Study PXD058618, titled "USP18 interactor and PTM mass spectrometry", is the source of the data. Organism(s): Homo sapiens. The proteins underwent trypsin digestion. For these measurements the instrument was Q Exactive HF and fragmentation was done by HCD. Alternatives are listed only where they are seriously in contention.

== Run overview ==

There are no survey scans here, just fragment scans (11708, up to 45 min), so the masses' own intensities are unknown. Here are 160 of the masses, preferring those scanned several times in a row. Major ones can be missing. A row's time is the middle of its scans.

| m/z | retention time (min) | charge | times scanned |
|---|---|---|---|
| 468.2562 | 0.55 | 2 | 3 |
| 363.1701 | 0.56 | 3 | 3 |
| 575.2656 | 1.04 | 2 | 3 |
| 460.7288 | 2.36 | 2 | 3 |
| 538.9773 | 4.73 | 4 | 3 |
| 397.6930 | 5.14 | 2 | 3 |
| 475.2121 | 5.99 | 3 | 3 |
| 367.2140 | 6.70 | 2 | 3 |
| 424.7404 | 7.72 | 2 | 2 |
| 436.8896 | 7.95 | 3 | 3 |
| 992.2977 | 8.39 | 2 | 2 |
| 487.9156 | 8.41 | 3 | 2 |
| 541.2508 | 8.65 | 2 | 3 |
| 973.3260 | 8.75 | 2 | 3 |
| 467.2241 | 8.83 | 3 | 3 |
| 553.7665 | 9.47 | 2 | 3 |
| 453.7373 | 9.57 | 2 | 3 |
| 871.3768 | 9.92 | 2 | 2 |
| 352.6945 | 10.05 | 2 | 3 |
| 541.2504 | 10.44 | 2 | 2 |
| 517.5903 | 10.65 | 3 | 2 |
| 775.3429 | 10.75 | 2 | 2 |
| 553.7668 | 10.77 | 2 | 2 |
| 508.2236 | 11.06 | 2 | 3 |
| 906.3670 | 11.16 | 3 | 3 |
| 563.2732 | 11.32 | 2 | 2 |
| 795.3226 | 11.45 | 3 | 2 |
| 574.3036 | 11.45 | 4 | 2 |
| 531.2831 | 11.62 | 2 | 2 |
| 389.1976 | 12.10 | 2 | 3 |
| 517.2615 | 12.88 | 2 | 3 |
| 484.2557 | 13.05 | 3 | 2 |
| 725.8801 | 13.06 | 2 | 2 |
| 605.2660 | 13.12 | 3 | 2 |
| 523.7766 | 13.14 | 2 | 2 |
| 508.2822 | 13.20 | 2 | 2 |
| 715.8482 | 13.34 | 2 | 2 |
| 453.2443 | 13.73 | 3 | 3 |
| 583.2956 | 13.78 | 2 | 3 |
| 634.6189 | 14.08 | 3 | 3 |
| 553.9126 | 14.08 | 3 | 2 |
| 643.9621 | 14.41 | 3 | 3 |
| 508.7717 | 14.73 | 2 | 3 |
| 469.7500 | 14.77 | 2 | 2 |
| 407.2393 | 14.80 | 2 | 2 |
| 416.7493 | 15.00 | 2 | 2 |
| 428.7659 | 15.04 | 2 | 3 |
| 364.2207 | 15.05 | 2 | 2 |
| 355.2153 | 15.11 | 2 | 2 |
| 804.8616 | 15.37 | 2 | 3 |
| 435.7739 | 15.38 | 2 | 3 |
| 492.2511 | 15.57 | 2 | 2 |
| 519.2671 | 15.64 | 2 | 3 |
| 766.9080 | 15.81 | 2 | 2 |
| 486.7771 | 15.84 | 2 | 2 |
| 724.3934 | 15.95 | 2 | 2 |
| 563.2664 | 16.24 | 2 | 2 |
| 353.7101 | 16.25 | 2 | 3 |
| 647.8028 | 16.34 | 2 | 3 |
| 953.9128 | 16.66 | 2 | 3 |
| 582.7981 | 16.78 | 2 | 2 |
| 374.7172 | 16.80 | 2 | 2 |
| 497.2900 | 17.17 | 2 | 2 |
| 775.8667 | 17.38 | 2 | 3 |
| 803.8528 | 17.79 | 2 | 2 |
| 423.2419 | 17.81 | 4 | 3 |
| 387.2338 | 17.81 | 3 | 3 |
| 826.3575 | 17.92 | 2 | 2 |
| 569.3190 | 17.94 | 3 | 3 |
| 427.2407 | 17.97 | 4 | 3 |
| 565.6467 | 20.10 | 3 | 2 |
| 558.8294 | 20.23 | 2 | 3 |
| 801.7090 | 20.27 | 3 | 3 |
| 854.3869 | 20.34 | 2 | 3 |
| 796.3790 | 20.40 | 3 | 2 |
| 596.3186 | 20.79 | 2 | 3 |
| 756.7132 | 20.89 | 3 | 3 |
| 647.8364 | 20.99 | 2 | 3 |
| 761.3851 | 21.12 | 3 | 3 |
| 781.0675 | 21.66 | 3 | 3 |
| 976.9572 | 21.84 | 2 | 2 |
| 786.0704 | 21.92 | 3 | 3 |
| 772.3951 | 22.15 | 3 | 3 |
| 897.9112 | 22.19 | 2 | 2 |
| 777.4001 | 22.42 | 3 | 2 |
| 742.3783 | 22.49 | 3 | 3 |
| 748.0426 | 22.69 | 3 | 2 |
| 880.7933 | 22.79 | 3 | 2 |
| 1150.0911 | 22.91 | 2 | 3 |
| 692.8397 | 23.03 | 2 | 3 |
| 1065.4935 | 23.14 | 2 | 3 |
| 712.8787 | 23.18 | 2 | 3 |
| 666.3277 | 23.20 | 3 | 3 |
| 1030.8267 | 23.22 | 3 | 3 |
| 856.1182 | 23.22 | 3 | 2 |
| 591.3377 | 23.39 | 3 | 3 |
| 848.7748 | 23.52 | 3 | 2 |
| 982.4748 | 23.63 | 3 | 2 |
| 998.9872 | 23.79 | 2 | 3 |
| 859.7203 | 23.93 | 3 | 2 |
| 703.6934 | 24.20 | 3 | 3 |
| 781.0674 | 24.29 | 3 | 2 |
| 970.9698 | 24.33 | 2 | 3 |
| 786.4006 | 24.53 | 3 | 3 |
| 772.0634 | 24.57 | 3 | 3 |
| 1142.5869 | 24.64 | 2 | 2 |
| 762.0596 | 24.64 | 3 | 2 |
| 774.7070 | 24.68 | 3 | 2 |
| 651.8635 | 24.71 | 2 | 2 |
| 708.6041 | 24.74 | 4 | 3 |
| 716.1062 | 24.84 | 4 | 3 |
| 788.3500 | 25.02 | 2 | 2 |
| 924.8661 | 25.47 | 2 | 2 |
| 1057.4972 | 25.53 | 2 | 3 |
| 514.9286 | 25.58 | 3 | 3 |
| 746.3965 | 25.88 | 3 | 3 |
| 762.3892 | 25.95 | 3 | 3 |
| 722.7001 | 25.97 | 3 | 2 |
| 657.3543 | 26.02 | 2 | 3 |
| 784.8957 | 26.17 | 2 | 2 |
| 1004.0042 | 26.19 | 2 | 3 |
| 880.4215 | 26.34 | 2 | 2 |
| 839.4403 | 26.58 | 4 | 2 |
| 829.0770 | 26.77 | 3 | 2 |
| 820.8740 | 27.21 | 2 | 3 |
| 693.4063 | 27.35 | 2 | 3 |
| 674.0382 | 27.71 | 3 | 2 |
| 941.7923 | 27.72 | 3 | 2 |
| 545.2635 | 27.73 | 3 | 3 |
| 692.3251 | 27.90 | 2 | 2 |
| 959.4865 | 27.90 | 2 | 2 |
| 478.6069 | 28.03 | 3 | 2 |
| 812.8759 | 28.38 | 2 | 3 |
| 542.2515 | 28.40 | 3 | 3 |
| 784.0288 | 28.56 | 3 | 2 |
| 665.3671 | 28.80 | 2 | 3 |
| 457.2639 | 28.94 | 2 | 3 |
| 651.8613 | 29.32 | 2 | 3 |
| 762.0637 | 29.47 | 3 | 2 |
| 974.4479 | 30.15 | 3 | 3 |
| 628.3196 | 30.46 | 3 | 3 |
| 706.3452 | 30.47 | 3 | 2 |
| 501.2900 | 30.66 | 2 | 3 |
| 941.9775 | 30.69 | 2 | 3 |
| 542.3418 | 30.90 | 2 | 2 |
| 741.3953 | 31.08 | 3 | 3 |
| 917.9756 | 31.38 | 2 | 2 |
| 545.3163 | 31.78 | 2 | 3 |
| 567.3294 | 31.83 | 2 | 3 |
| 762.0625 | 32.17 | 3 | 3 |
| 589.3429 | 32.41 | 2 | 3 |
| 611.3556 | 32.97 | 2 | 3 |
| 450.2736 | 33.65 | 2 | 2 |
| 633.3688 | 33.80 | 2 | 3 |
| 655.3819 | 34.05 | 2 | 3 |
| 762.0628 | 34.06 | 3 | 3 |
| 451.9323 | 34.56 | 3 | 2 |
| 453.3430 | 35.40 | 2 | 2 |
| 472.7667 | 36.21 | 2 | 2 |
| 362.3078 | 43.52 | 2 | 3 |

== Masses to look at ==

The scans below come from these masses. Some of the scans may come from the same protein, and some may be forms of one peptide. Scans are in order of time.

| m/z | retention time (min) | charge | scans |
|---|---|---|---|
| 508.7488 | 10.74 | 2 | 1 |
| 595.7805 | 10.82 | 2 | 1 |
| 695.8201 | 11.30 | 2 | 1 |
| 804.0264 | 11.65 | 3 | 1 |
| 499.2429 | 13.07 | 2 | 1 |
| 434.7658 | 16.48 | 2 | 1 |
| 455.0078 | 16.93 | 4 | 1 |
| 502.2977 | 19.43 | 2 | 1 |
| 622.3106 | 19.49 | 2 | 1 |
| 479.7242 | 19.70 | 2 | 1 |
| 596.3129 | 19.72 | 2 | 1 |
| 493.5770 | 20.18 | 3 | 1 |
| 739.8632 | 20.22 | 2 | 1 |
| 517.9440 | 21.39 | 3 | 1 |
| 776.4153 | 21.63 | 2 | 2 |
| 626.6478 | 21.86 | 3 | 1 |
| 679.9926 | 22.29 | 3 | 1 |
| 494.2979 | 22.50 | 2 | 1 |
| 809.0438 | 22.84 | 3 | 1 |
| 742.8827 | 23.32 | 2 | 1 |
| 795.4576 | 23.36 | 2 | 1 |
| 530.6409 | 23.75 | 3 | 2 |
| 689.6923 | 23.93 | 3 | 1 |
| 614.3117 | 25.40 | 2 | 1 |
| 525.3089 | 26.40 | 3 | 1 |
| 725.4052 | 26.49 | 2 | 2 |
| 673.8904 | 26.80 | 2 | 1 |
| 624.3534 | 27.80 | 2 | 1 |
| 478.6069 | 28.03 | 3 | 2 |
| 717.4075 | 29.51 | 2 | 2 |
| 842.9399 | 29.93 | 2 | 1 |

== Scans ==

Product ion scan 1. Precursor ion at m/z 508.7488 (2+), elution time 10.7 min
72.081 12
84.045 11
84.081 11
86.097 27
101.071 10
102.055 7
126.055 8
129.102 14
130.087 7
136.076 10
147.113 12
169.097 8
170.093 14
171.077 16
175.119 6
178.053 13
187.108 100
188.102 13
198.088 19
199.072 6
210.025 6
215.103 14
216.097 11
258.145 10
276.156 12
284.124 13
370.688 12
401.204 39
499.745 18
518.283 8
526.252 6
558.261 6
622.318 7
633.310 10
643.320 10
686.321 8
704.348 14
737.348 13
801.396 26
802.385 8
Identified fragments: y1 147.113, y2 276.156, y4 518.283, y5 633.310, y6 704.348, y7 801.396, y7^2 401.204, b2 216.097, y1-H2O 129.102, y1-NH3 130.087, y2-H2O 258.145, b2-H2O 198.088, b2-NH3 199.072, a1 101.071, a2 188.102, parent-H2O^2 499.745, PA internal 169.097, PAD internal 284.124, PADLE internal 526.252, imm(E-H2O) 84.045, imm(K-NH3) 84.081, imm(L/I) 86.097, imm(E) 102.055
Candidate: QSPADLEEK
Reliability: secure
Source protein: Ubl carboxyl-terminal hydrolase 18 (USP18, Q9UMW8)

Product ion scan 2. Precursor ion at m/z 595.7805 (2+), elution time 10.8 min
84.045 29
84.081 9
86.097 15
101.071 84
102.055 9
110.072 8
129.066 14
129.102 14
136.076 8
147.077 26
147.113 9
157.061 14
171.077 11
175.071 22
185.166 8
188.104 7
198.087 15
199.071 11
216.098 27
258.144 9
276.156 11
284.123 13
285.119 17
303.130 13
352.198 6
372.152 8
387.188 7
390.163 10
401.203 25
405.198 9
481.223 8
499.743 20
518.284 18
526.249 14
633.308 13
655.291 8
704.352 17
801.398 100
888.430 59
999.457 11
Relative to scan 1, the neutral mass is about 174.06 Da heavier. Recurring here: that scan's y1, y2, y4, y5, y6, y7 and y7^2. Moved by the same mass: scan 1's b2 to 390.163 (b4 here).
Identified fragments: y1 147.113, y2 276.156, y3 405.198, y4 518.284, y5 633.308, y6 704.352, y7 801.398, y7^2 401.203, y8 888.430, b2 175.071, b3 303.130, b4 390.163, y1-H2O 129.102, y2-H2O 258.144, y3-H2O 387.188, y9-NH3 999.457, y9-H2O^2 499.743, b2-H2O 157.061, b3-H2O 285.119, b4-H2O 372.152, a2 147.077, SQ-CO internal 188.104, SQ-H2O internal 198.087, SQ internal 216.098, PAD internal 284.123, PADLE internal 526.249, PADLEE internal 655.291, imm(E-H2O) 84.045, imm(K-NH3) 84.081, imm(L/I) 86.097, imm(Q) 101.071, imm(E) 102.055
Candidate: SSQSPADLEEK
Reliability: secure
Source protein: Ubl carboxyl-terminal hydrolase 18 (USP18, Q9UMW8)

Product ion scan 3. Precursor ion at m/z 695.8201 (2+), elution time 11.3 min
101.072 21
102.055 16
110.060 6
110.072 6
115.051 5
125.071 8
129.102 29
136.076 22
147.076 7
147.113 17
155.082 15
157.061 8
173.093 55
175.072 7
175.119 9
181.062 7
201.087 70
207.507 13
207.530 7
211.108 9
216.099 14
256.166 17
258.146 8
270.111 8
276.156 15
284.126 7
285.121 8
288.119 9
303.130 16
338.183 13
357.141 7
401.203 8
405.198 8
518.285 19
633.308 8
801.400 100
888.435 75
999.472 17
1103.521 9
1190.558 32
Relative to scan 2, this peptide measures about 200.08 Da heavier. The peaks in common include scan 2's y1, y2, y3, y4, y5, y7, y7^2 and y8.
Identified fragments: y1 147.113, y2 276.156, y3 405.198, y4 518.285, y5 633.308, y7 801.400, y7^2 401.203, y8 888.435, y10 1103.521, y11 1190.558, b2 201.087, b3 288.119, y1-H2O 129.102, y2-H2O 258.146, y9-NH3 999.472, b3-H2O 270.111, b4-H2O 357.141, a2 173.093, SS-CO internal 147.076, SS-H2O internal 157.061, SS internal 175.072, SQ internal 216.099, PAD internal 284.126, SSQ-H2O internal 285.121, SSQ internal 303.130, imm(Q) 101.072, imm(E) 102.055
Candidate: AESSQSPADLEEK
Reliability: secure
Source protein: Ubl carboxyl-terminal hydrolase 18 (USP18, Q9UMW8)

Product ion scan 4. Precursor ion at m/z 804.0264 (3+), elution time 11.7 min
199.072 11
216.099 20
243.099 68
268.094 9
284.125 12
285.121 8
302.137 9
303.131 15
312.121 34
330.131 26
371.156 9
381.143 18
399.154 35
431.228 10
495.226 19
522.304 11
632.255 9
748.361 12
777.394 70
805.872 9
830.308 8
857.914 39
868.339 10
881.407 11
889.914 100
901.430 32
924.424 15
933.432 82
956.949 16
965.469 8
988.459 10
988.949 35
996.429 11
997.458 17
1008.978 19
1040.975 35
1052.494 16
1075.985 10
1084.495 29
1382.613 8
Identified fragments: y4 495.226, y7 868.339, y8 996.429, y11 1382.613, y12^2 748.361, y13^2 805.872, y15^2 889.914, y16^2 933.432, y17^2 997.458, y18^2 1040.975, y19^2 1084.495, b2 243.099, b3 330.131, b6 632.255, y4-CH4SO 431.228, y15-CH4SO^2 857.914, y15-NH3^2 881.407, y16-CH4SO^2 901.430, y16-H2O^2 924.424, y17-H2O^2 988.459, y17-NH3^2 988.949, y18-CH4SO^2 1008.978, y19-CH4SO^2 1052.494, y19-NH3^2 1075.985, b3-H2O 312.121, b4-H2O 399.154, a3 302.137, SQ internal 216.099, PAD internal 284.125, SSQ-H2O internal 285.121, SSQ internal 303.131, SPAD internal 371.156
Candidate: [Acetyl]-AESSQSPADLEEKKEEDSNM[Oxidation]K
Reliability: secure
Source protein: Ubl carboxyl-terminal hydrolase 18 (USP18, Q9UMW8)

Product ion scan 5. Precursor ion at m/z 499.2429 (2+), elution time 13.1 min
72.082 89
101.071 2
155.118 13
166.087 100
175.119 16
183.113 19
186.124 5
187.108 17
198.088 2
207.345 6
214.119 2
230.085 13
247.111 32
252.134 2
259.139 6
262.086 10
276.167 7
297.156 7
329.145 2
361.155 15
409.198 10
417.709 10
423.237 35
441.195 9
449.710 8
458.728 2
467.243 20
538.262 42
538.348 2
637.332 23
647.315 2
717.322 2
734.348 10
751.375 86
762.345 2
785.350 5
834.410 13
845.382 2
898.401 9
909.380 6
Identified fragments: y1 175.119, y2 276.167, y3 423.237, y4 538.262, y5 637.332, y6 751.375, y7^2 449.710, b2 247.111, b3 361.155, y2-NH3 259.139, y6-NH3 734.348, y7-CH4SO 834.410, y7-CH4SO^2 417.709, y7-NH3^2 441.195, b2-CH4SO 183.113, b3-CH4SO 297.156, parent-CH4SO^2 467.243, NV-CO internal 186.124, NV internal 214.119, M[Oxidation]N internal 262.086, NVD internal 329.145, imm(V) 72.082
Candidate: VM[Oxidation]NVDFTR
Reliability: secure
Source protein: Ubl carboxyl-terminal hydrolase 18 (USP18, Q9UMW8)

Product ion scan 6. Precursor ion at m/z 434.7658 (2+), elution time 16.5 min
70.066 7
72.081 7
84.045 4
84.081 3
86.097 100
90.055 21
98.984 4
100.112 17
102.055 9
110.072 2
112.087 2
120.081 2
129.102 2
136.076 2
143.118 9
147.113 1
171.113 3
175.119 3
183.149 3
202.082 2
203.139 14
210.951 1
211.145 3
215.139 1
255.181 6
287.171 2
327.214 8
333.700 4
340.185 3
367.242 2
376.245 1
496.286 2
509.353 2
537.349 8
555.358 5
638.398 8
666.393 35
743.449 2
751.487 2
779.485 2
Identified fragments: y1 90.055, y2 203.139, b2 171.113, b3 327.214, b5 537.349, b6 666.393, b6^2 333.700, b7 779.485, a2 143.118, a5 509.353, a6 638.398, a7 751.487, PL-CO internal 183.149, PL internal 211.145, PLE internal 340.185, RPL internal 367.242, RPLE internal 496.286, imm(P) 70.066, imm(V) 72.081, imm(E-H2O) 84.045, imm(L/I) 86.097, imm(E) 102.055, imm(R-NH3) 112.087
Candidate: AVRPLELA
Reliability: probable
Source protein: Ubl carboxyl-terminal hydrolase 18 (USP18, Q9UMW8)

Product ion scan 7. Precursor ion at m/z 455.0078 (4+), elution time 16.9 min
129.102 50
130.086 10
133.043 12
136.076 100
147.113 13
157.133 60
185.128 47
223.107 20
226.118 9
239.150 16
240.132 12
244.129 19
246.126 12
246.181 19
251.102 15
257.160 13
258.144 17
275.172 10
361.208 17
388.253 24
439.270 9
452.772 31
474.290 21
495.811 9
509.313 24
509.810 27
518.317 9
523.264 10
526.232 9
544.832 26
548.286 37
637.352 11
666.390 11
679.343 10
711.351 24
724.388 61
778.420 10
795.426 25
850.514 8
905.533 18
Identified fragments: y1 147.113, y2 275.172, y3 388.253, y4 548.286, y5 711.351, b2 257.160, b9^2 518.317, y1-H2O 129.102, y1-NH3 130.086, y2-NH3 258.144, b2-H2O 239.150, b2-NH3 240.132, b8-NH3 905.533, b8-H2O^2 452.772, b9-H2O^2 509.313, b9-NH3^2 509.810, b10-H2O^2 544.832, LA-CO internal 157.133, LA internal 185.128, imm(C(cam)) 133.043, imm(Y) 136.076
Candidate: QKAVRPLELAYC[Carbamidomethyl]LQK
Reliability: secure
Source protein: Ubl carboxyl-terminal hydrolase 18 (USP18, Q9UMW8)

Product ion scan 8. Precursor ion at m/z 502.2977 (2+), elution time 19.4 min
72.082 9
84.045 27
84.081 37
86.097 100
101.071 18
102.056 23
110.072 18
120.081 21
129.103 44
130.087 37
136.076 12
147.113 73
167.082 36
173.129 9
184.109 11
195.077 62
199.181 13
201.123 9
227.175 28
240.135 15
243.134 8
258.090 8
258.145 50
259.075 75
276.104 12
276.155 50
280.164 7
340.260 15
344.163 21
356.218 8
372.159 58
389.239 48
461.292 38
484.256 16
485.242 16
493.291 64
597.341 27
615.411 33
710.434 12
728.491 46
Identified fragments: y1 147.113, y2 276.155, y3 389.239, y5 615.411, y6 728.491, b2 276.104, y1-H2O 129.103, y1-NH3 130.087, y2-H2O 258.145, b2-H2O 258.090, b2-NH3 259.075, b3-NH3 372.159, b4-H2O 484.256, b4-NH3 485.242, b5-H2O 597.341, b6-H2O 710.434, a1 101.071, parent-H2O^2 493.291, LL-CO internal 199.181, LL internal 227.175, LE internal 243.134, LLL internal 340.260, LLE internal 356.218, imm(E-H2O) 84.045, imm(K-NH3) 84.081, imm(L/I) 86.097, imm(E) 102.056
Candidate: QM[Oxidation]LLLLEK
Reliability: secure
Source protein: Ubl carboxyl-terminal hydrolase 18 (USP18, Q9UMW8)

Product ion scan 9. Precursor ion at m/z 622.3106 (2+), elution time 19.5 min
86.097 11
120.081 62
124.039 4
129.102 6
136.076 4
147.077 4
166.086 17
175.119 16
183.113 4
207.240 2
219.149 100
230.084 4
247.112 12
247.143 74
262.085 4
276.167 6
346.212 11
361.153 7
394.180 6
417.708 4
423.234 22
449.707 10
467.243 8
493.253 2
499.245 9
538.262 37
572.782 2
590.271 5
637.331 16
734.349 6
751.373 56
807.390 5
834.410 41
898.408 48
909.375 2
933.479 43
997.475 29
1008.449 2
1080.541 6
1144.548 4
Against scan 5, the neutral mass is about 246.14 Da heavier. Shared peaks include scan 5's y1, y2, y3, y4, y5, y6 and y7^2. Shifted by that mass: scan 5's b2 to 493.253 (b4 here).
Identified fragments: y1 175.119, y2 276.167, y3 423.234, y4 538.262, y5 637.331, y6 751.373, y7 898.408, y7^2 449.707, y8 997.475, y8^2 499.245, y9 1144.548, y9^2 572.782, b2 247.143, b3 346.212, b4 493.253, y6-NH3 734.349, y7-CH4SO 834.410, y7-CH4SO^2 417.708, y8-CH4SO 933.479, y8-CH4SO^2 467.243, y9-CH4SO 1080.541, b5-NH3 590.271, a2 219.149, VM[Oxidation] internal 247.112, M[Oxidation]N internal 262.085, VM[Oxidation]N internal 361.153, FVM[Oxidation] internal 394.180, imm(F) 120.081
Candidate: VFVM[Oxidation]NVDFTR
Reliability: secure
Source protein: Ubl carboxyl-terminal hydrolase 18 (USP18, Q9UMW8)

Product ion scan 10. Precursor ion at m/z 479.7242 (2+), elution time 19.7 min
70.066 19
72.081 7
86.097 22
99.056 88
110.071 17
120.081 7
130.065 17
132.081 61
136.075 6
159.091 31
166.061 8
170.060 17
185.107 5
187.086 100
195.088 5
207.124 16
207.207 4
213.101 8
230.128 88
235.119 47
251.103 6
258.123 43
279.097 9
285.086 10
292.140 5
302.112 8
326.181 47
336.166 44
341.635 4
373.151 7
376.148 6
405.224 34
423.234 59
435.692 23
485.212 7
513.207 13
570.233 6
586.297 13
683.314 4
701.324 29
Identified fragments: y3 326.181, y4 423.234, y5 586.297, y6 701.324, b2 258.123, b3 373.151, y4-H2O 405.224, y6-H2O 683.314, a2 230.128, HG internal 195.088, PH-CO internal 207.124, PH internal 235.119, DY-CO internal 251.103, DY internal 279.097, PHG internal 292.140, WD internal 302.112, DYP internal 376.148, DYPH internal 513.207, imm(P) 70.066, imm(L/I) 86.097, imm(H) 110.071, imm(Y) 136.075, imm(W) 159.091
Candidate: AWDYPHGL
Reliability: secure
Source protein: Ubl carboxyl-terminal hydrolase 18 (USP18, Q9UMW8)

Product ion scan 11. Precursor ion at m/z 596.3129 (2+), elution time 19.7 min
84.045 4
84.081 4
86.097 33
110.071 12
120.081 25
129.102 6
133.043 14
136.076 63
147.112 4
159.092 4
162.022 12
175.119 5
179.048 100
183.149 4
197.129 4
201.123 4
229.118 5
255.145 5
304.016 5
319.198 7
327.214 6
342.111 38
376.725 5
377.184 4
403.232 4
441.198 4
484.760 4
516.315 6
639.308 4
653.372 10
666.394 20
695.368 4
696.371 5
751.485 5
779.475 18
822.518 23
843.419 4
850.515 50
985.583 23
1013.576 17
Compared with scan 6, the neutral mass is about 323.09 Da heavier. Recurring here: that scan's b3, b6 and b7.
Identified fragments: y1 179.048, y2 342.111, b3 327.214, b6 666.394, b7 779.475, b8 850.515, b9 1013.576, a7 751.485, a8 822.518, a9 985.583, imm(E-H2O) 84.045, imm(L/I) 86.097, imm(C(cam)) 133.043, imm(Y) 136.076
Candidate: AVRPLELAYC[Carbamidomethyl]
Reliability: secure
Source protein: Ubl carboxyl-terminal hydrolase 18 (USP18, Q9UMW8)

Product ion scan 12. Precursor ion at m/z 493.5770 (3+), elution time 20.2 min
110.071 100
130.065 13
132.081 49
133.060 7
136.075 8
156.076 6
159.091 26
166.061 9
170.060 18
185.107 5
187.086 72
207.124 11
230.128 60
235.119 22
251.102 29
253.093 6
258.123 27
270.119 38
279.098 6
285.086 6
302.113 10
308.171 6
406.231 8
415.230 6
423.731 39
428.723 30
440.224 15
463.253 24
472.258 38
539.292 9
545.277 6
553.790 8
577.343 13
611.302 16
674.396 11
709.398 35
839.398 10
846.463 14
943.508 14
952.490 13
Relative to scan 10, the neutral mass is about 520.28 Da heavier. Shared peaks include scan 10's b2. Moved by the same mass: scan 10's y3 to 846.463 (y8 here), y4 to 943.508 (y9 here).
Identified fragments: y1 133.060, y2 270.119, y4 440.224, y5 539.292, y7 709.398, y8 846.463, y8^2 423.731, y9 943.508, y9^2 472.258, y10^2 553.790, y11^2 611.302, b2 258.123, y2-NH3 253.093, y10-NH3^2 545.277, a2 230.128, PH-CO internal 207.124, PH internal 235.119, DY-CO internal 251.102, DY internal 279.098, WD internal 302.113, HGL internal 308.171, imm(H) 110.071, imm(Y) 136.075, imm(W) 159.091
Candidate: AWDYPHGLVGLHN
Reliability: secure
Source protein: Ubl carboxyl-terminal hydrolase 18 (USP18, Q9UMW8)

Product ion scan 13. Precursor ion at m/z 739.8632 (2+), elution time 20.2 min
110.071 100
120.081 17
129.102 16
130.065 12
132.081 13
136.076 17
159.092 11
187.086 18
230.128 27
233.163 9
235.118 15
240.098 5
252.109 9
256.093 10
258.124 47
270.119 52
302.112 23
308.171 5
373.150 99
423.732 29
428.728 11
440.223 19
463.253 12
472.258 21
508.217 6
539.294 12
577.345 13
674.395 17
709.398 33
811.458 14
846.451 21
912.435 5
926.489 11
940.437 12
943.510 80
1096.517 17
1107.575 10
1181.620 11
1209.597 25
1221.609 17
Same neutral mass as scan 12, in a different charge state and at about the same time. The peaks in common include scan 12's y2, y4, y5, y7, y8, y8^2, y9 and y9^2.
Identified fragments: y2 270.119, y4 440.223, y5 539.294, y7 709.398, y8 846.451, y8^2 423.732, y9 943.510, y9^2 472.258, y11 1221.609, b2 258.124, b3 373.150, b8 940.437, b10 1096.517, b11 1209.597, y2-H2O 252.109, y9-NH3 926.489, a2 230.128, a8 912.435, PH internal 235.118, WD internal 302.112, HGL internal 308.171, imm(H) 110.071, imm(Y) 136.076, imm(W) 159.092
Candidate: AWDYPHGLVGLHN
Reliability: secure
Source protein: Ubl carboxyl-terminal hydrolase 18 (USP18, Q9UMW8)

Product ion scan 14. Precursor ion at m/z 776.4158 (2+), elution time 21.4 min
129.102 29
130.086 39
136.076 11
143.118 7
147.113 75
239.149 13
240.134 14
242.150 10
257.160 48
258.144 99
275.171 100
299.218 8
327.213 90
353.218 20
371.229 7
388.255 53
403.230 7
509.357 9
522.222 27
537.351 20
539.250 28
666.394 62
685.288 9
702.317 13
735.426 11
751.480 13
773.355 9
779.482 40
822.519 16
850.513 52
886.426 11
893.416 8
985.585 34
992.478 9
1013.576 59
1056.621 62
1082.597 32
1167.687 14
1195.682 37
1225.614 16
Compared with scan 7, this peptide measures about 265.19 Da lighter. The peaks in common include that scan's y1, y2 and y3.
Identified fragments: y1 147.113, y2 275.171, y3 388.255, y4 539.250, y5 702.317, y6 773.355, y7 886.426, y10 1225.614, b3 327.213, b5 537.351, b6 666.394, b7 779.482, b8 850.513, b9 1013.576, y1-H2O 129.102, y1-NH3 130.086, y2-H2O 257.160, y2-NH3 258.144, y3-NH3 371.229, y4-NH3 522.222, y5-NH3 685.288, a2 143.118, a3 299.218, a5 509.357, a7 751.480, a8 822.519, a9 985.585, LQ internal 242.150, imm(Y) 136.076
Candidate: AVRPLELAYC[Trioxidation]LQK
Reliability: probable
Source protein: Ubl carboxyl-terminal hydrolase 18 (USP18, Q9UMW8)

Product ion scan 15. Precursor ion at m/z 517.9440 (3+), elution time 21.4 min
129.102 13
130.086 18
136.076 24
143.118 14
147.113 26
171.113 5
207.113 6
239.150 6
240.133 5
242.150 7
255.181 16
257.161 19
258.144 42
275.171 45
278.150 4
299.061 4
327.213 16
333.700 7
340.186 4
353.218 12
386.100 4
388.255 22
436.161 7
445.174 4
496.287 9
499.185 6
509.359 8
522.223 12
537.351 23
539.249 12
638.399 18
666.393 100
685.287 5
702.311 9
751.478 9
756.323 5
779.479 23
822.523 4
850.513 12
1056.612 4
Same neutral mass as scan 14, in a different charge state and at about the same time. Shared peaks include that scan's b6, b7, b8, y1, y2, y3, y4 and y5.
Identified fragments: y1 147.113, y2 275.171, y3 388.255, y4 539.249, y5 702.311, b2 171.113, b3 327.213, b5 537.351, b6 666.393, b6^2 333.700, b7 779.479, b8 850.513, y1-H2O 129.102, y1-NH3 130.086, y2-H2O 257.161, y2-NH3 258.144, y4-NH3 522.223, y5-NH3 685.287, y6-NH3 756.323, a2 143.118, a5 509.359, a6 638.399, a7 751.478, a8 822.523, LQ internal 242.150, PLE internal 340.186, AYC[Trioxidation] internal 386.100, RPLE internal 496.287, LAYC[Trioxidation] internal 499.185, imm(Y) 136.076
Candidate: AVRPLELAYC[Trioxidation]LQK
Reliability: probable
Source protein: Ubl carboxyl-terminal hydrolase 18 (USP18, Q9UMW8)

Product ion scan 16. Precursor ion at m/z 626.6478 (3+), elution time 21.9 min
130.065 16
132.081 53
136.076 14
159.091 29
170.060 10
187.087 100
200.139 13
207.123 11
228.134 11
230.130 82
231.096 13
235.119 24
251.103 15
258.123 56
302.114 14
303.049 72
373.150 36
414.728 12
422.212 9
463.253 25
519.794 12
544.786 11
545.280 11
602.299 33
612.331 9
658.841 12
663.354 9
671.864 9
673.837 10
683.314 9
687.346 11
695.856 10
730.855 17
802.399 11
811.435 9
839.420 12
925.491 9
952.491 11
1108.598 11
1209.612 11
Relative to scan 13, the neutral mass is about 399.21 Da heavier. The peaks in common include scan 13's b2, b3 and b11. Moved by the same mass, divided by the ion's charge: scan 13's y7 to 1108.598 (y11 here), y9^2 to 671.864 (y13^2 here).
Identified fragments: y11 1108.598, y13^2 671.864, b2 258.123, b3 373.150, b11 1209.612, b12^2 673.837, b13^2 730.855, y2-NH3 231.096, y13-NH3^2 663.354, y15-NH3^2 802.399, a2 230.130, GLHN internal 422.212, imm(Y) 136.076, imm(W) 159.091
Candidate: AWDYPHGLVGLHNIGQT
Reliability: probable
Source protein: Ubl carboxyl-terminal hydrolase 18 (USP18, Q9UMW8)

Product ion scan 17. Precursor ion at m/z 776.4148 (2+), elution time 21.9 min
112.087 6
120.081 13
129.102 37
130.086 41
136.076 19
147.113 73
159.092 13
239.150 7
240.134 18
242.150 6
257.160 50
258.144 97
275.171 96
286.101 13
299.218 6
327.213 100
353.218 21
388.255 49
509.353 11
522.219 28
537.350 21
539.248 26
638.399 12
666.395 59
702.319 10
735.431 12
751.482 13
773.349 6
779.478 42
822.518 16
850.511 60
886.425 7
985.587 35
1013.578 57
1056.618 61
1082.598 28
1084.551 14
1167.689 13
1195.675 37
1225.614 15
The same precursor as scan 14. Recurring here: scan 14's b9, y1, y2, y3, y4, y6, y7 and y10.
Identified fragments: y1 147.113, y2 275.171, y3 388.255, y4 539.248, y6 773.349, y7 886.425, y10 1225.614, b3 327.213, b5 537.350, b6 666.395, b7 779.478, b8 850.511, b9 1013.578, y1-H2O 129.102, y1-NH3 130.086, y2-H2O 257.160, y2-NH3 258.144, y4-NH3 522.219, a3 299.218, a5 509.353, a6 638.399, a7 751.482, a8 822.518, a9 985.587, LQ internal 242.150, imm(R-NH3) 112.087, imm(Y) 136.076
Candidate: AVRPLELAYC[Trioxidation]LQK
Reliability: probable
Source protein: Ubl carboxyl-terminal hydrolase 18 (USP18, Q9UMW8)

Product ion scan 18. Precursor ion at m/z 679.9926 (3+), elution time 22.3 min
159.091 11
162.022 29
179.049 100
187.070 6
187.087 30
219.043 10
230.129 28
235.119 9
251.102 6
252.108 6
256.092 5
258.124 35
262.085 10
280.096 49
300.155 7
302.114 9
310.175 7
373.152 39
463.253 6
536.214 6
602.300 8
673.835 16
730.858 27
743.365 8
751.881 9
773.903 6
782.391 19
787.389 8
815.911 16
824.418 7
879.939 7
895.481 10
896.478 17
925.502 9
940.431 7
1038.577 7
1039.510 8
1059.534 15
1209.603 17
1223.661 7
Against scan 16, the neutral mass is about 160.03 Da heavier. Shared peaks include that scan's b2, b3, b11, b12^2 and b13^2. Shifted by that mass, divided by the ion's charge: that scan's y13^2 to 751.881 (y14^2 here).
Identified fragments: y1 179.049, y2 280.096, y14^2 751.881, b2 258.124, b3 373.152, b4 536.214, b8 940.431, b11 1209.603, b12^2 673.835, b13^2 730.858, b15^2 815.911, b16^2 879.939, y2-H2O 262.085, y14-NH3^2 743.365, a2 230.129, PH internal 235.119, HN internal 252.108, WD internal 302.114, imm(W) 159.091
Candidate: AWDYPHGLVGLHNIGQTC[Carbamidomethyl]
Reliability: secure
Source protein: Ubl carboxyl-terminal hydrolase 18 (USP18, Q9UMW8)

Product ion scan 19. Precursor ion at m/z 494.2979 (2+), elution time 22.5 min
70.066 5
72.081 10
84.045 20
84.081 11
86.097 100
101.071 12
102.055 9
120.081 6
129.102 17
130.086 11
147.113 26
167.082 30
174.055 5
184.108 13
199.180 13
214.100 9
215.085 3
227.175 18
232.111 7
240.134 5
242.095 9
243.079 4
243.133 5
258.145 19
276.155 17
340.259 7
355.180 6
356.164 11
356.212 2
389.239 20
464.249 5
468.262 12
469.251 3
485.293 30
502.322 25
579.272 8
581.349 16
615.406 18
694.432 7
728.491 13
Against scan 8, this peptide measures about 16.00 Da lighter. Shared peaks include scan 8's y1, y2, y3, y5 and y6.
Identified fragments: y1 147.113, y2 276.155, y3 389.239, y4 502.322, y5 615.406, y6 728.491, y1-H2O 129.102, y1-NH3 130.086, y2-H2O 258.145, b2-H2O 242.095, b2-NH3 243.079, b3-H2O 355.180, b3-NH3 356.164, b4-H2O 468.262, b4-NH3 469.251, b5-H2O 581.349, b6-H2O 694.432, a1 101.071, a2 232.111, parent-H2O^2 485.293, LL-CO internal 199.180, LL internal 227.175, LE internal 243.133, LLL internal 340.259, imm(E-H2O) 84.045, imm(K-NH3) 84.081, imm(L/I) 86.097, imm(E) 102.055
Candidate: QMLLLLEK
Reliability: secure
Source protein: Ubl carboxyl-terminal hydrolase 18 (USP18, Q9UMW8)

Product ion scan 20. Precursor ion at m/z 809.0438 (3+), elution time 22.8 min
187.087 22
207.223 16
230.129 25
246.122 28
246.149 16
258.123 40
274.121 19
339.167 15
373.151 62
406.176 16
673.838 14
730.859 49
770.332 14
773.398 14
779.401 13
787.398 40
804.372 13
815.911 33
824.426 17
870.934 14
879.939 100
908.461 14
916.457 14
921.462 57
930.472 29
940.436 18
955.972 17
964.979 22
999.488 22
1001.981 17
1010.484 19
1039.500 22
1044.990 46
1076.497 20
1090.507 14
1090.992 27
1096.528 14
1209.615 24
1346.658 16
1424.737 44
Relative to scan 18, this peptide measures about 387.15 Da heavier. Recurring here: scan 18's b2, b3, b8, b11, b12^2, b13^2, b15^2 and b16^2.
Identified fragments: y2 246.149, y3 406.176, b2 258.123, b3 373.151, b6 770.332, b8 940.436, b9 1039.500, b10 1096.528, b11 1209.615, b12 1346.658, b12^2 673.838, b13^2 730.859, b14^2 787.398, b15^2 815.911, b16^2 879.939, b17^2 930.472, b18^2 1010.484, b19^2 1090.507, b16-H2O^2 870.934, b17-H2O^2 921.462, b18-NH3^2 1001.981, a2 230.129, C[Carbamidomethyl]L internal 274.121
Candidate: AWDYPHGLVGLHNIGQTC[Carbamidomethyl]C[Carbamidomethyl]LN
Reliability: secure
Source protein: Ubl carboxyl-terminal hydrolase 18 (USP18, Q9UMW8)

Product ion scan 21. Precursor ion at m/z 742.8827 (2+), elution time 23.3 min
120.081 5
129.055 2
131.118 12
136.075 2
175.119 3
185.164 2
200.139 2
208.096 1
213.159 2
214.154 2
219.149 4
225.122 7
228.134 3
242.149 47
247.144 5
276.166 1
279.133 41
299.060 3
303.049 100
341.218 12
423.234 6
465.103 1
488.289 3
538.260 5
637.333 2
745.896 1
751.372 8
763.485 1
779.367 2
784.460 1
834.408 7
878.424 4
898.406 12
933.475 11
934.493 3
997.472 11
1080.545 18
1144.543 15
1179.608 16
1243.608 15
Compared with scan 9, the neutral mass is about 241.14 Da heavier. The peaks in common include that scan's y2, y3, y4, y5, y6, y7, y8 and y9. Moved by the same mass: scan 9's b2 to 488.289 (b4 here).
Identified fragments: y1 175.119, y2 276.166, y3 423.234, y4 538.260, y5 637.333, y6 751.372, y7 898.406, y8 997.472, y9 1144.543, y10 1243.608, b2 242.149, b3 341.218, b4 488.289, y7-CH4SO 834.408, y8-CH4SO 933.475, y9-CH4SO 1080.545, y10-CH4SO 1179.608, b2-NH3 225.122, a2 214.154, imm(F) 120.081
Candidate: IQVFVM[Oxidation]NVDFTR
Reliability: secure
Source protein: Ubl carboxyl-terminal hydrolase 18 (USP18, Q9UMW8)

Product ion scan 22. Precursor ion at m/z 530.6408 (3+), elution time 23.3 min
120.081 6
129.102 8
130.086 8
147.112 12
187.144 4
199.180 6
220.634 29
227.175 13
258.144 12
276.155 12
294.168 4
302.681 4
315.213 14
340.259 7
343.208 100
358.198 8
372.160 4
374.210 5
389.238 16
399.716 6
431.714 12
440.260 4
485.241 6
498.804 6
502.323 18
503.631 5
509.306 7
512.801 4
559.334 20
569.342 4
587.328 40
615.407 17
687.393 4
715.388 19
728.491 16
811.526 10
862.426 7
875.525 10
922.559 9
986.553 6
Against scan 8, the neutral mass is about 586.32 Da heavier. The peaks in common include scan 8's y1, y2, y3, y5 and y6. Moved by the same mass: that scan's b2 to 862.426 (b7 here).
Identified fragments: y1 147.112, y2 276.155, y3 389.238, y4 502.323, y5 615.407, y6 728.491, y7 875.525, b3 343.208, b4 440.260, b4^2 220.634, b5 587.328, b5^2 294.168, b6 715.388, b6^2 358.198, b7 862.426, b7^2 431.714, y1-H2O 129.102, y1-NH3 130.086, y2-H2O 258.144, y7-CH4SO 811.526, y8-NH3 986.553, a3 315.213, a5 559.334, a6 687.393, parent-CH4SO^3 509.306, LL-CO internal 199.180, LL internal 227.175, LLL internal 340.259, M[Oxidation]LL internal 374.210, imm(F) 120.081
Candidate: RSVPFQM[Oxidation]LLLLEK
Reliability: secure
Source protein: Ubl carboxyl-terminal hydrolase 18 (USP18, Q9UMW8)

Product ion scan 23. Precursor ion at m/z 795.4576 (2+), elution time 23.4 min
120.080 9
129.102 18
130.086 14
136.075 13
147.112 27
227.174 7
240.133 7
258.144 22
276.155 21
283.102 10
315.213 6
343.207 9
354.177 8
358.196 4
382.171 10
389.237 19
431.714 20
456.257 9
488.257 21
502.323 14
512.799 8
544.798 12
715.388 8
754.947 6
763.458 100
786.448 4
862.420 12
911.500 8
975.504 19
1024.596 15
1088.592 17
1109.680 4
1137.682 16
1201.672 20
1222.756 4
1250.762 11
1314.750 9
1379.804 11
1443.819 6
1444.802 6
The same neutral mass as scan 22, at another charge and at about the same time. Recurring here: scan 22's b6, b6^2, b7, b7^2, y1, y2, y3 and y4.
Identified fragments: y1 147.112, y2 276.155, y3 389.237, y4 502.323, b3 343.207, b6 715.388, b6^2 358.196, b7 862.420, b7^2 431.714, b8 975.504, b8^2 488.257, b9 1088.592, b9^2 544.798, b10 1201.672, b11 1314.750, y1-H2O 129.102, y1-NH3 130.086, y2-H2O 258.144, b9-CH4SO 1024.596, b10-CH4SO 1137.682, b11-CH4SO 1250.762, b12-CH4SO 1379.804, a3 315.213, parent-CH4SO^2 763.458, parent-H2O^2 786.448, LL internal 227.174, imm(F) 120.080
Candidate: RSVPFQM[Oxidation]LLLLEK
Reliability: secure
Source protein: Ubl carboxyl-terminal hydrolase 18 (USP18, Q9UMW8)

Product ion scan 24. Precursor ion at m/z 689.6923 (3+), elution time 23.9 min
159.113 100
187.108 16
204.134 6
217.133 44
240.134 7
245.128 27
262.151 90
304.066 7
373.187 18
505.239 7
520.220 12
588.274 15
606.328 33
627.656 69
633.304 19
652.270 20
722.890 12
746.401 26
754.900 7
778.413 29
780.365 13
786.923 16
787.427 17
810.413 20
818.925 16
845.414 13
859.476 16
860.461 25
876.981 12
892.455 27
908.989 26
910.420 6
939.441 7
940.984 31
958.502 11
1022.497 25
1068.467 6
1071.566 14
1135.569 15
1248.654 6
Identified fragments: y2 262.151, y4 505.239, y5 652.270, y6 780.365, y8 1022.497, y9 1135.569, y10 1248.654, y12^2 754.900, y13^2 818.925, y14^2 892.455, y15^2 940.984, y15^3 627.656, b2 187.108, y2-NH3 245.128, y5-CH4SO 588.274, y7-CH4SO 845.414, y12-CH4SO^2 722.890, y13-CH4SO^2 786.923, y13-NH3^2 810.413, y14-CH4SO^2 860.461, y15-CH4SO^2 908.989, a2 159.113, PFQ internal 373.187, PFQM[Oxidation] internal 520.220, PFQM[Oxidation]L internal 633.304, y13-CH4SO^2 isotope 787.427
Candidate: SVPFQM[Oxidation]LLLLEKM[Oxidation]QDSR
Reliability: secure
Source protein: Ubl carboxyl-terminal hydrolase 18 (USP18, Q9UMW8)

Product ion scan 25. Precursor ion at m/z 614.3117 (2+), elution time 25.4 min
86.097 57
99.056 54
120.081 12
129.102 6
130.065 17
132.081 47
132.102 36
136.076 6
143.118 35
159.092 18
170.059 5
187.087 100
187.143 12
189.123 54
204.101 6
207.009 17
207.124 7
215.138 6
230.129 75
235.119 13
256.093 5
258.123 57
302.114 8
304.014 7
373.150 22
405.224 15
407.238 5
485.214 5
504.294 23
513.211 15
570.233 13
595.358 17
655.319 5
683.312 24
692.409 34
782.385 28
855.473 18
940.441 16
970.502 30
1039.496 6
Compared with scan 12, the neutral mass is about 251.10 Da lighter. Recurring here: that scan's b2. Moved by the same mass: scan 12's y4 to 189.123 (y2 here), y8 to 595.358 (y6 here), y9 to 692.409 (y7 here).
Identified fragments: y1 132.102, y2 189.123, y6 595.358, y7 692.409, y8 855.473, y9 970.502, b2 258.123, b3 373.150, b8 940.441, b9 1039.496, a2 230.129, PH-CO internal 207.124, PH internal 235.119, WD internal 302.114, PHGL internal 405.224, HGLV internal 407.238, PHGLV internal 504.294, DYPH internal 513.211, imm(L/I) 86.097, imm(Y) 136.076, imm(W) 159.092
Candidate: AWDYPHGLVGL
Reliability: secure
Source protein: Ubl carboxyl-terminal hydrolase 18 (USP18, Q9UMW8)

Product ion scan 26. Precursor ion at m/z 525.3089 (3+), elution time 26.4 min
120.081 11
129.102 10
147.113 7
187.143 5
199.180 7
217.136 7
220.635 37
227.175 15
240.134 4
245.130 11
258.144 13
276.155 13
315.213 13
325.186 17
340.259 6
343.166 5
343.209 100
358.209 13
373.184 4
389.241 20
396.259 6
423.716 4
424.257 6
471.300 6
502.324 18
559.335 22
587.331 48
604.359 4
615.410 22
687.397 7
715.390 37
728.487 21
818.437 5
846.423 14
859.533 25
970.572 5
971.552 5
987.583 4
Against scan 22, the neutral mass is about 16.00 Da lighter. The peaks in common include that scan's b5, b6, y1, y2, y3, y4, y5 and y6. Moved by the same mass, divided by the ion's charge: that scan's b7 to 846.423, b7^2 to 423.716, y7 to 859.533.
Identified fragments: y1 147.113, y2 276.155, y3 389.241, y4 502.324, y5 615.410, y6 728.487, y7 859.533, y8 987.583, b3 343.209, b4^2 220.635, b5 587.331, b6 715.390, b7 846.423, b7^2 423.716, y1-H2O 129.102, y2-H2O 258.144, y8-NH3 970.572, a3 315.213, a5 559.335, a6 687.397, a7 818.437, LL-CO internal 199.180, PF-CO internal 217.136, LL internal 227.175, PF internal 245.130, LLL internal 340.259, MLLL internal 471.300, imm(F) 120.081
Candidate: RSVPFQMLLLLEK
Reliability: secure
Source protein: Ubl carboxyl-terminal hydrolase 18 (USP18, Q9UMW8)

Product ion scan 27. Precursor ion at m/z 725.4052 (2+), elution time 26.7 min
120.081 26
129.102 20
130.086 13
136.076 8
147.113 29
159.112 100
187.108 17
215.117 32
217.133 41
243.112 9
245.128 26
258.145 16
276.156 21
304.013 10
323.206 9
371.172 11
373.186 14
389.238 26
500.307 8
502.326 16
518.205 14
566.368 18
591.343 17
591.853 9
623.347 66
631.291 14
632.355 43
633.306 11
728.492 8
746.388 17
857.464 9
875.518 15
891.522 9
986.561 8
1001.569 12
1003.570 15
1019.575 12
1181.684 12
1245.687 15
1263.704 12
Compared with scan 26, the neutral mass is about 124.11 Da lighter. Shared peaks include that scan's y1, y2, y3, y4 and y6.
Identified fragments: y1 147.113, y2 276.156, y3 389.238, y4 502.326, y6 728.492, y7 891.522, y8 1019.575, y10 1263.704, y10^2 632.355, b2 187.108, y1-H2O 129.102, y1-NH3 130.086, y2-H2O 258.145, y8-H2O 1001.569, y10-H2O 1245.687, y10-H2O^2 623.347, a2 159.112, PF-CO internal 217.133, PF internal 245.128, PFQ internal 373.186, imm(F) 120.081
Candidate: SVPFQM[Dioxidation]LLLLEK
Reliability: probable
Source protein: Ubl carboxyl-terminal hydrolase 18 (USP18, Q9UMW8)

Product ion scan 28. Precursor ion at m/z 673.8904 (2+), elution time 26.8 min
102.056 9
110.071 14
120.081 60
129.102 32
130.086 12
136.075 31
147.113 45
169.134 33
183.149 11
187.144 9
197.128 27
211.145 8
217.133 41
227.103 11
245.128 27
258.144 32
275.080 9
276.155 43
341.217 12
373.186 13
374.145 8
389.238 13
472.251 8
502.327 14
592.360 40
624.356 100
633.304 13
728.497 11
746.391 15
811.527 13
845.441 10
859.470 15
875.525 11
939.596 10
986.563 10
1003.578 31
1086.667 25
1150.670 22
Compared with scan 22, the neutral mass is about 243.13 Da lighter. Recurring here: that scan's y1, y2, y3, y4, y6 and y7. Moved by the same mass: scan 22's b4 to 197.128 (b2 here), b6 to 472.251 (b4 here).
Identified fragments: y1 147.113, y2 276.155, y3 389.238, y4 502.327, y6 728.497, y7 875.525, y8 1003.578, y10^2 624.356, b2 197.128, b4 472.251, y1-H2O 129.102, y1-NH3 130.086, y2-H2O 258.144, y7-CH4SO 811.527, y8-NH3 986.563, y10-CH4SO^2 592.360, a2 169.134, PF-CO internal 217.133, PF internal 245.128, PFQ internal 373.186, PFQM[Oxidation]L internal 633.304, PFQM[Oxidation]LL internal 746.391, imm(E) 102.056, imm(F) 120.081
Candidate: VPFQM[Oxidation]LLLLEK
Reliability: secure
Source protein: Ubl carboxyl-terminal hydrolase 18 (USP18, Q9UMW8)

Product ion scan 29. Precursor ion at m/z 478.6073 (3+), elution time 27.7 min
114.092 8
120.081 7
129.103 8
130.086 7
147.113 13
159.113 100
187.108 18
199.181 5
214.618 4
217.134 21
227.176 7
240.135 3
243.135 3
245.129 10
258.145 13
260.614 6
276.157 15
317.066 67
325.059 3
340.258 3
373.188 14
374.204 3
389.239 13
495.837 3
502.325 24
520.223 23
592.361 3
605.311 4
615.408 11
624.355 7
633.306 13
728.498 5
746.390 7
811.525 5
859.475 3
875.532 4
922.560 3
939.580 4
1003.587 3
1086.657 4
Against scan 28, the neutral mass is about 87.03 Da heavier. The peaks in common include that scan's y1, y2, y3, y4, y6, y7, y8 and y10^2.
Identified fragments: y1 147.113, y2 276.157, y3 389.239, y4 502.325, y5 615.408, y6 728.498, y7 875.532, y8 1003.587, y10^2 624.355, b2 187.108, y1-H2O 129.103, y1-NH3 130.086, y2-H2O 258.145, y7-CH4SO 811.525, y9-CH4SO 1086.657, y10-CH4SO^2 592.361, a2 159.113, LL-CO internal 199.181, PF-CO internal 217.134, LL internal 227.176, LE internal 243.135, PF internal 245.129, LLL internal 340.258, PFQ internal 373.188, PFQM[Oxidation] internal 520.223, PFQM[Oxidation]L internal 633.306, PFQM[Oxidation]LL internal 746.390, imm(F) 120.081
Candidate: SVPFQM[Oxidation]LLLLEK
Reliability: secure
Source protein: Ubl carboxyl-terminal hydrolase 18 (USP18, Q9UMW8)

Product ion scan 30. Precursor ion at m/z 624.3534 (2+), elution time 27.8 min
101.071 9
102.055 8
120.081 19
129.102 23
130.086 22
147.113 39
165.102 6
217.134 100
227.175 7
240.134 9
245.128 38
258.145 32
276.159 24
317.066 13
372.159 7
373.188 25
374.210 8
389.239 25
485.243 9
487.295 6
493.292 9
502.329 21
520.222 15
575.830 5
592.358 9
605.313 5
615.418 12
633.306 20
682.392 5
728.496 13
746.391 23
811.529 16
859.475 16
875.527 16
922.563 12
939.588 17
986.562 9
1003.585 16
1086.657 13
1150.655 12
Compared with scan 28, the neutral mass is about 99.07 Da lighter. The peaks in common include scan 28's y1, y2, y3, y4, y6, y7 and y8.
Identified fragments: y1 147.113, y2 276.159, y3 389.239, y4 502.329, y6 728.496, y7 875.527, y8 1003.585, y9 1150.655, y9^2 575.830, b2 245.128, b3 373.188, b4 520.222, b5 633.306, b6 746.391, b7 859.475, y1-H2O 129.102, y1-NH3 130.086, y2-H2O 258.145, y7-CH4SO 811.529, y8-CH4SO 939.588, y8-NH3 986.562, y8-H2O^2 493.292, y9-CH4SO 1086.657, b6-CH4SO 682.392, a2 217.134, a5 605.313, parent-CH4SO^2 592.358, LL internal 227.175, M[Oxidation]LL internal 374.210, M[Oxidation]LLL internal 487.295, imm(Q) 101.071, imm(E) 102.055, imm(F) 120.081
Candidate: PFQM[Oxidation]LLLLEK
Reliability: probable
Source protein: Ubl carboxyl-terminal hydrolase 18 (USP18, Q9UMW8)

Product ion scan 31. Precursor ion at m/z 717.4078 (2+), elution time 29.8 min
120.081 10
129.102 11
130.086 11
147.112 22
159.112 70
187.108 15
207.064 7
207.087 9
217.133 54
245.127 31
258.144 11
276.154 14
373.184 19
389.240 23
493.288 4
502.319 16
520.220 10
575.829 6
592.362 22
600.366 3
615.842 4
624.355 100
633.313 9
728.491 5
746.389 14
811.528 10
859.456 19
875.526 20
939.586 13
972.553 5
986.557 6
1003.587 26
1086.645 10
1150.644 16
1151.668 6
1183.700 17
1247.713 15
The same neutral mass as scan 29, in a different charge state, but 2 min later. The peaks in common include scan 29's y1, y2, y3, y4, y6, y7, y8 and y10^2.
Identified fragments: y1 147.112, y2 276.154, y3 389.240, y4 502.319, y6 728.491, y7 875.526, y8 1003.587, y9 1150.644, y9^2 575.829, y10 1247.713, y10^2 624.355, b2 187.108, y1-H2O 129.102, y1-NH3 130.086, y2-H2O 258.144, y7-CH4SO 811.528, y8-CH4SO 939.586, y8-NH3 986.557, y8-H2O^2 493.288, y10-CH4SO 1183.700, y10-NH3^2 615.842, a2 159.112, PF-CO internal 217.133, PF internal 245.127, PFQ internal 373.184, PFQM[Oxidation] internal 520.220, PFQM[Oxidation]LL internal 746.389, imm(F) 120.081
Candidate: SVPFQM[Oxidation]LLLLEK
Reliability: secure
Source protein: Ubl carboxyl-terminal hydrolase 18 (USP18, Q9UMW8)

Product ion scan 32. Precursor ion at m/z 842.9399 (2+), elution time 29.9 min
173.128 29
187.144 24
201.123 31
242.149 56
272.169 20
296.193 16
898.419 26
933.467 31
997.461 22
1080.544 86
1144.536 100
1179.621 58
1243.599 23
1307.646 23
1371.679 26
Compared with scan 21, this peptide measures about 200.11 Da heavier. The peaks in common include that scan's y7, y8, y9 and y10.
Identified fragments: y7 898.419, y8 997.461, y9 1144.536, y10 1243.599, y11 1371.679, b2 201.123, y9-CH4SO 1080.544, b3-H2O 296.193, a2 173.128, IQ internal 242.149
Candidate: SLIQVFVM[Oxidation]NVDFTR
Reliability: probable
Source protein: Ubl carboxyl-terminal hydrolase 18 (USP18, Q9UMW8)

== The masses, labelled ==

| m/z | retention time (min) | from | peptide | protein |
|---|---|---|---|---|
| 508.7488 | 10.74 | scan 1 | QSPADLEEK | USP18 |
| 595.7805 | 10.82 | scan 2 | SSQSPADLEEK | USP18 |
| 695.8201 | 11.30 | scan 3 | AESSQSPADLEEK | USP18 |
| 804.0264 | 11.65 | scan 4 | [Acetyl]-AESSQSPADLEEKKEEDSNM[Oxidation]K | USP18 |
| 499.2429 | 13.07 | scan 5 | VM[Oxidation]NVDFTR | USP18 |
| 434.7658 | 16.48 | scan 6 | AVRPLELA | USP18 |
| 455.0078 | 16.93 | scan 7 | QKAVRPLELAYC[Carbamidomethyl]LQK | USP18 |
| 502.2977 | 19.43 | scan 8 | QM[Oxidation]LLLLEK | USP18 |
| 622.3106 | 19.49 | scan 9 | VFVM[Oxidation]NVDFTR | USP18 |
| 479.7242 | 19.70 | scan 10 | AWDYPHGL | USP18 |
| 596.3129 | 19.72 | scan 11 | AVRPLELAYC[Carbamidomethyl] | USP18 |
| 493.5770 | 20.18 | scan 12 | AWDYPHGLVGLHN | USP18 |
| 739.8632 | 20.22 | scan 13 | AWDYPHGLVGLHN | USP18 |
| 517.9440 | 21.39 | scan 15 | AVRPLELAYC[Trioxidation]LQK | USP18 |
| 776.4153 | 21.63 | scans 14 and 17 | AVRPLELAYC[Trioxidation]LQK | USP18 |
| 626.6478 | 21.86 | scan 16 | AWDYPHGLVGLHNIGQT | USP18 |
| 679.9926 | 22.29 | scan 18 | AWDYPHGLVGLHNIGQTC[Carbamidomethyl] | USP18 |
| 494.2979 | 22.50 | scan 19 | QMLLLLEK | USP18 |
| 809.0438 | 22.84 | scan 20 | AWDYPHGLVGLHNIGQTC[Carbamidomethyl]C[Carbamidomethyl]LN | USP18 |
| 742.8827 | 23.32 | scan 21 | IQVFVM[Oxidation]NVDFTR | USP18 |
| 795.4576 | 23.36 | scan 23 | RSVPFQM[Oxidation]LLLLEK | USP18 |
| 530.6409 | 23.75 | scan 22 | RSVPFQM[Oxidation]LLLLEK | USP18 |
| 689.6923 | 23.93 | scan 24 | SVPFQM[Oxidation]LLLLEKM[Oxidation]QDSR | USP18 |
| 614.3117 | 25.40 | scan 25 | AWDYPHGLVGL | USP18 |
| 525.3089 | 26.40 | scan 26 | RSVPFQMLLLLEK | USP18 |
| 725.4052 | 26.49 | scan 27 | SVPFQM[Dioxidation]LLLLEK | USP18 |
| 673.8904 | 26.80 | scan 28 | VPFQM[Oxidation]LLLLEK | USP18 |
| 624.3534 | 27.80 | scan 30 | PFQM[Oxidation]LLLLEK | USP18 |
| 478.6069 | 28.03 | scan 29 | SVPFQM[Oxidation]LLLLEK | USP18 |
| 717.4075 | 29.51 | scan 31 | SVPFQM[Oxidation]LLLLEK | USP18 |
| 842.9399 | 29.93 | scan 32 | SLIQVFVM[Oxidation]NVDFTR | USP18 |

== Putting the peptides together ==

- Scans 1, 2, 3, 4, 5, 6, 7, 8, 9, 10, 11, 12, 13, 14, 15, 16, 17, 18, 19, 20, 21, 22, 23, 24, 25, 26, 27, 28, 29, 30, 31 and 32: 24 peptides of Ubl carboxyl-terminal hydrolase 18 (USP18, Q9UMW8). These scans cover residues 17-37, 47-81 and 97-129 of its 372 residues.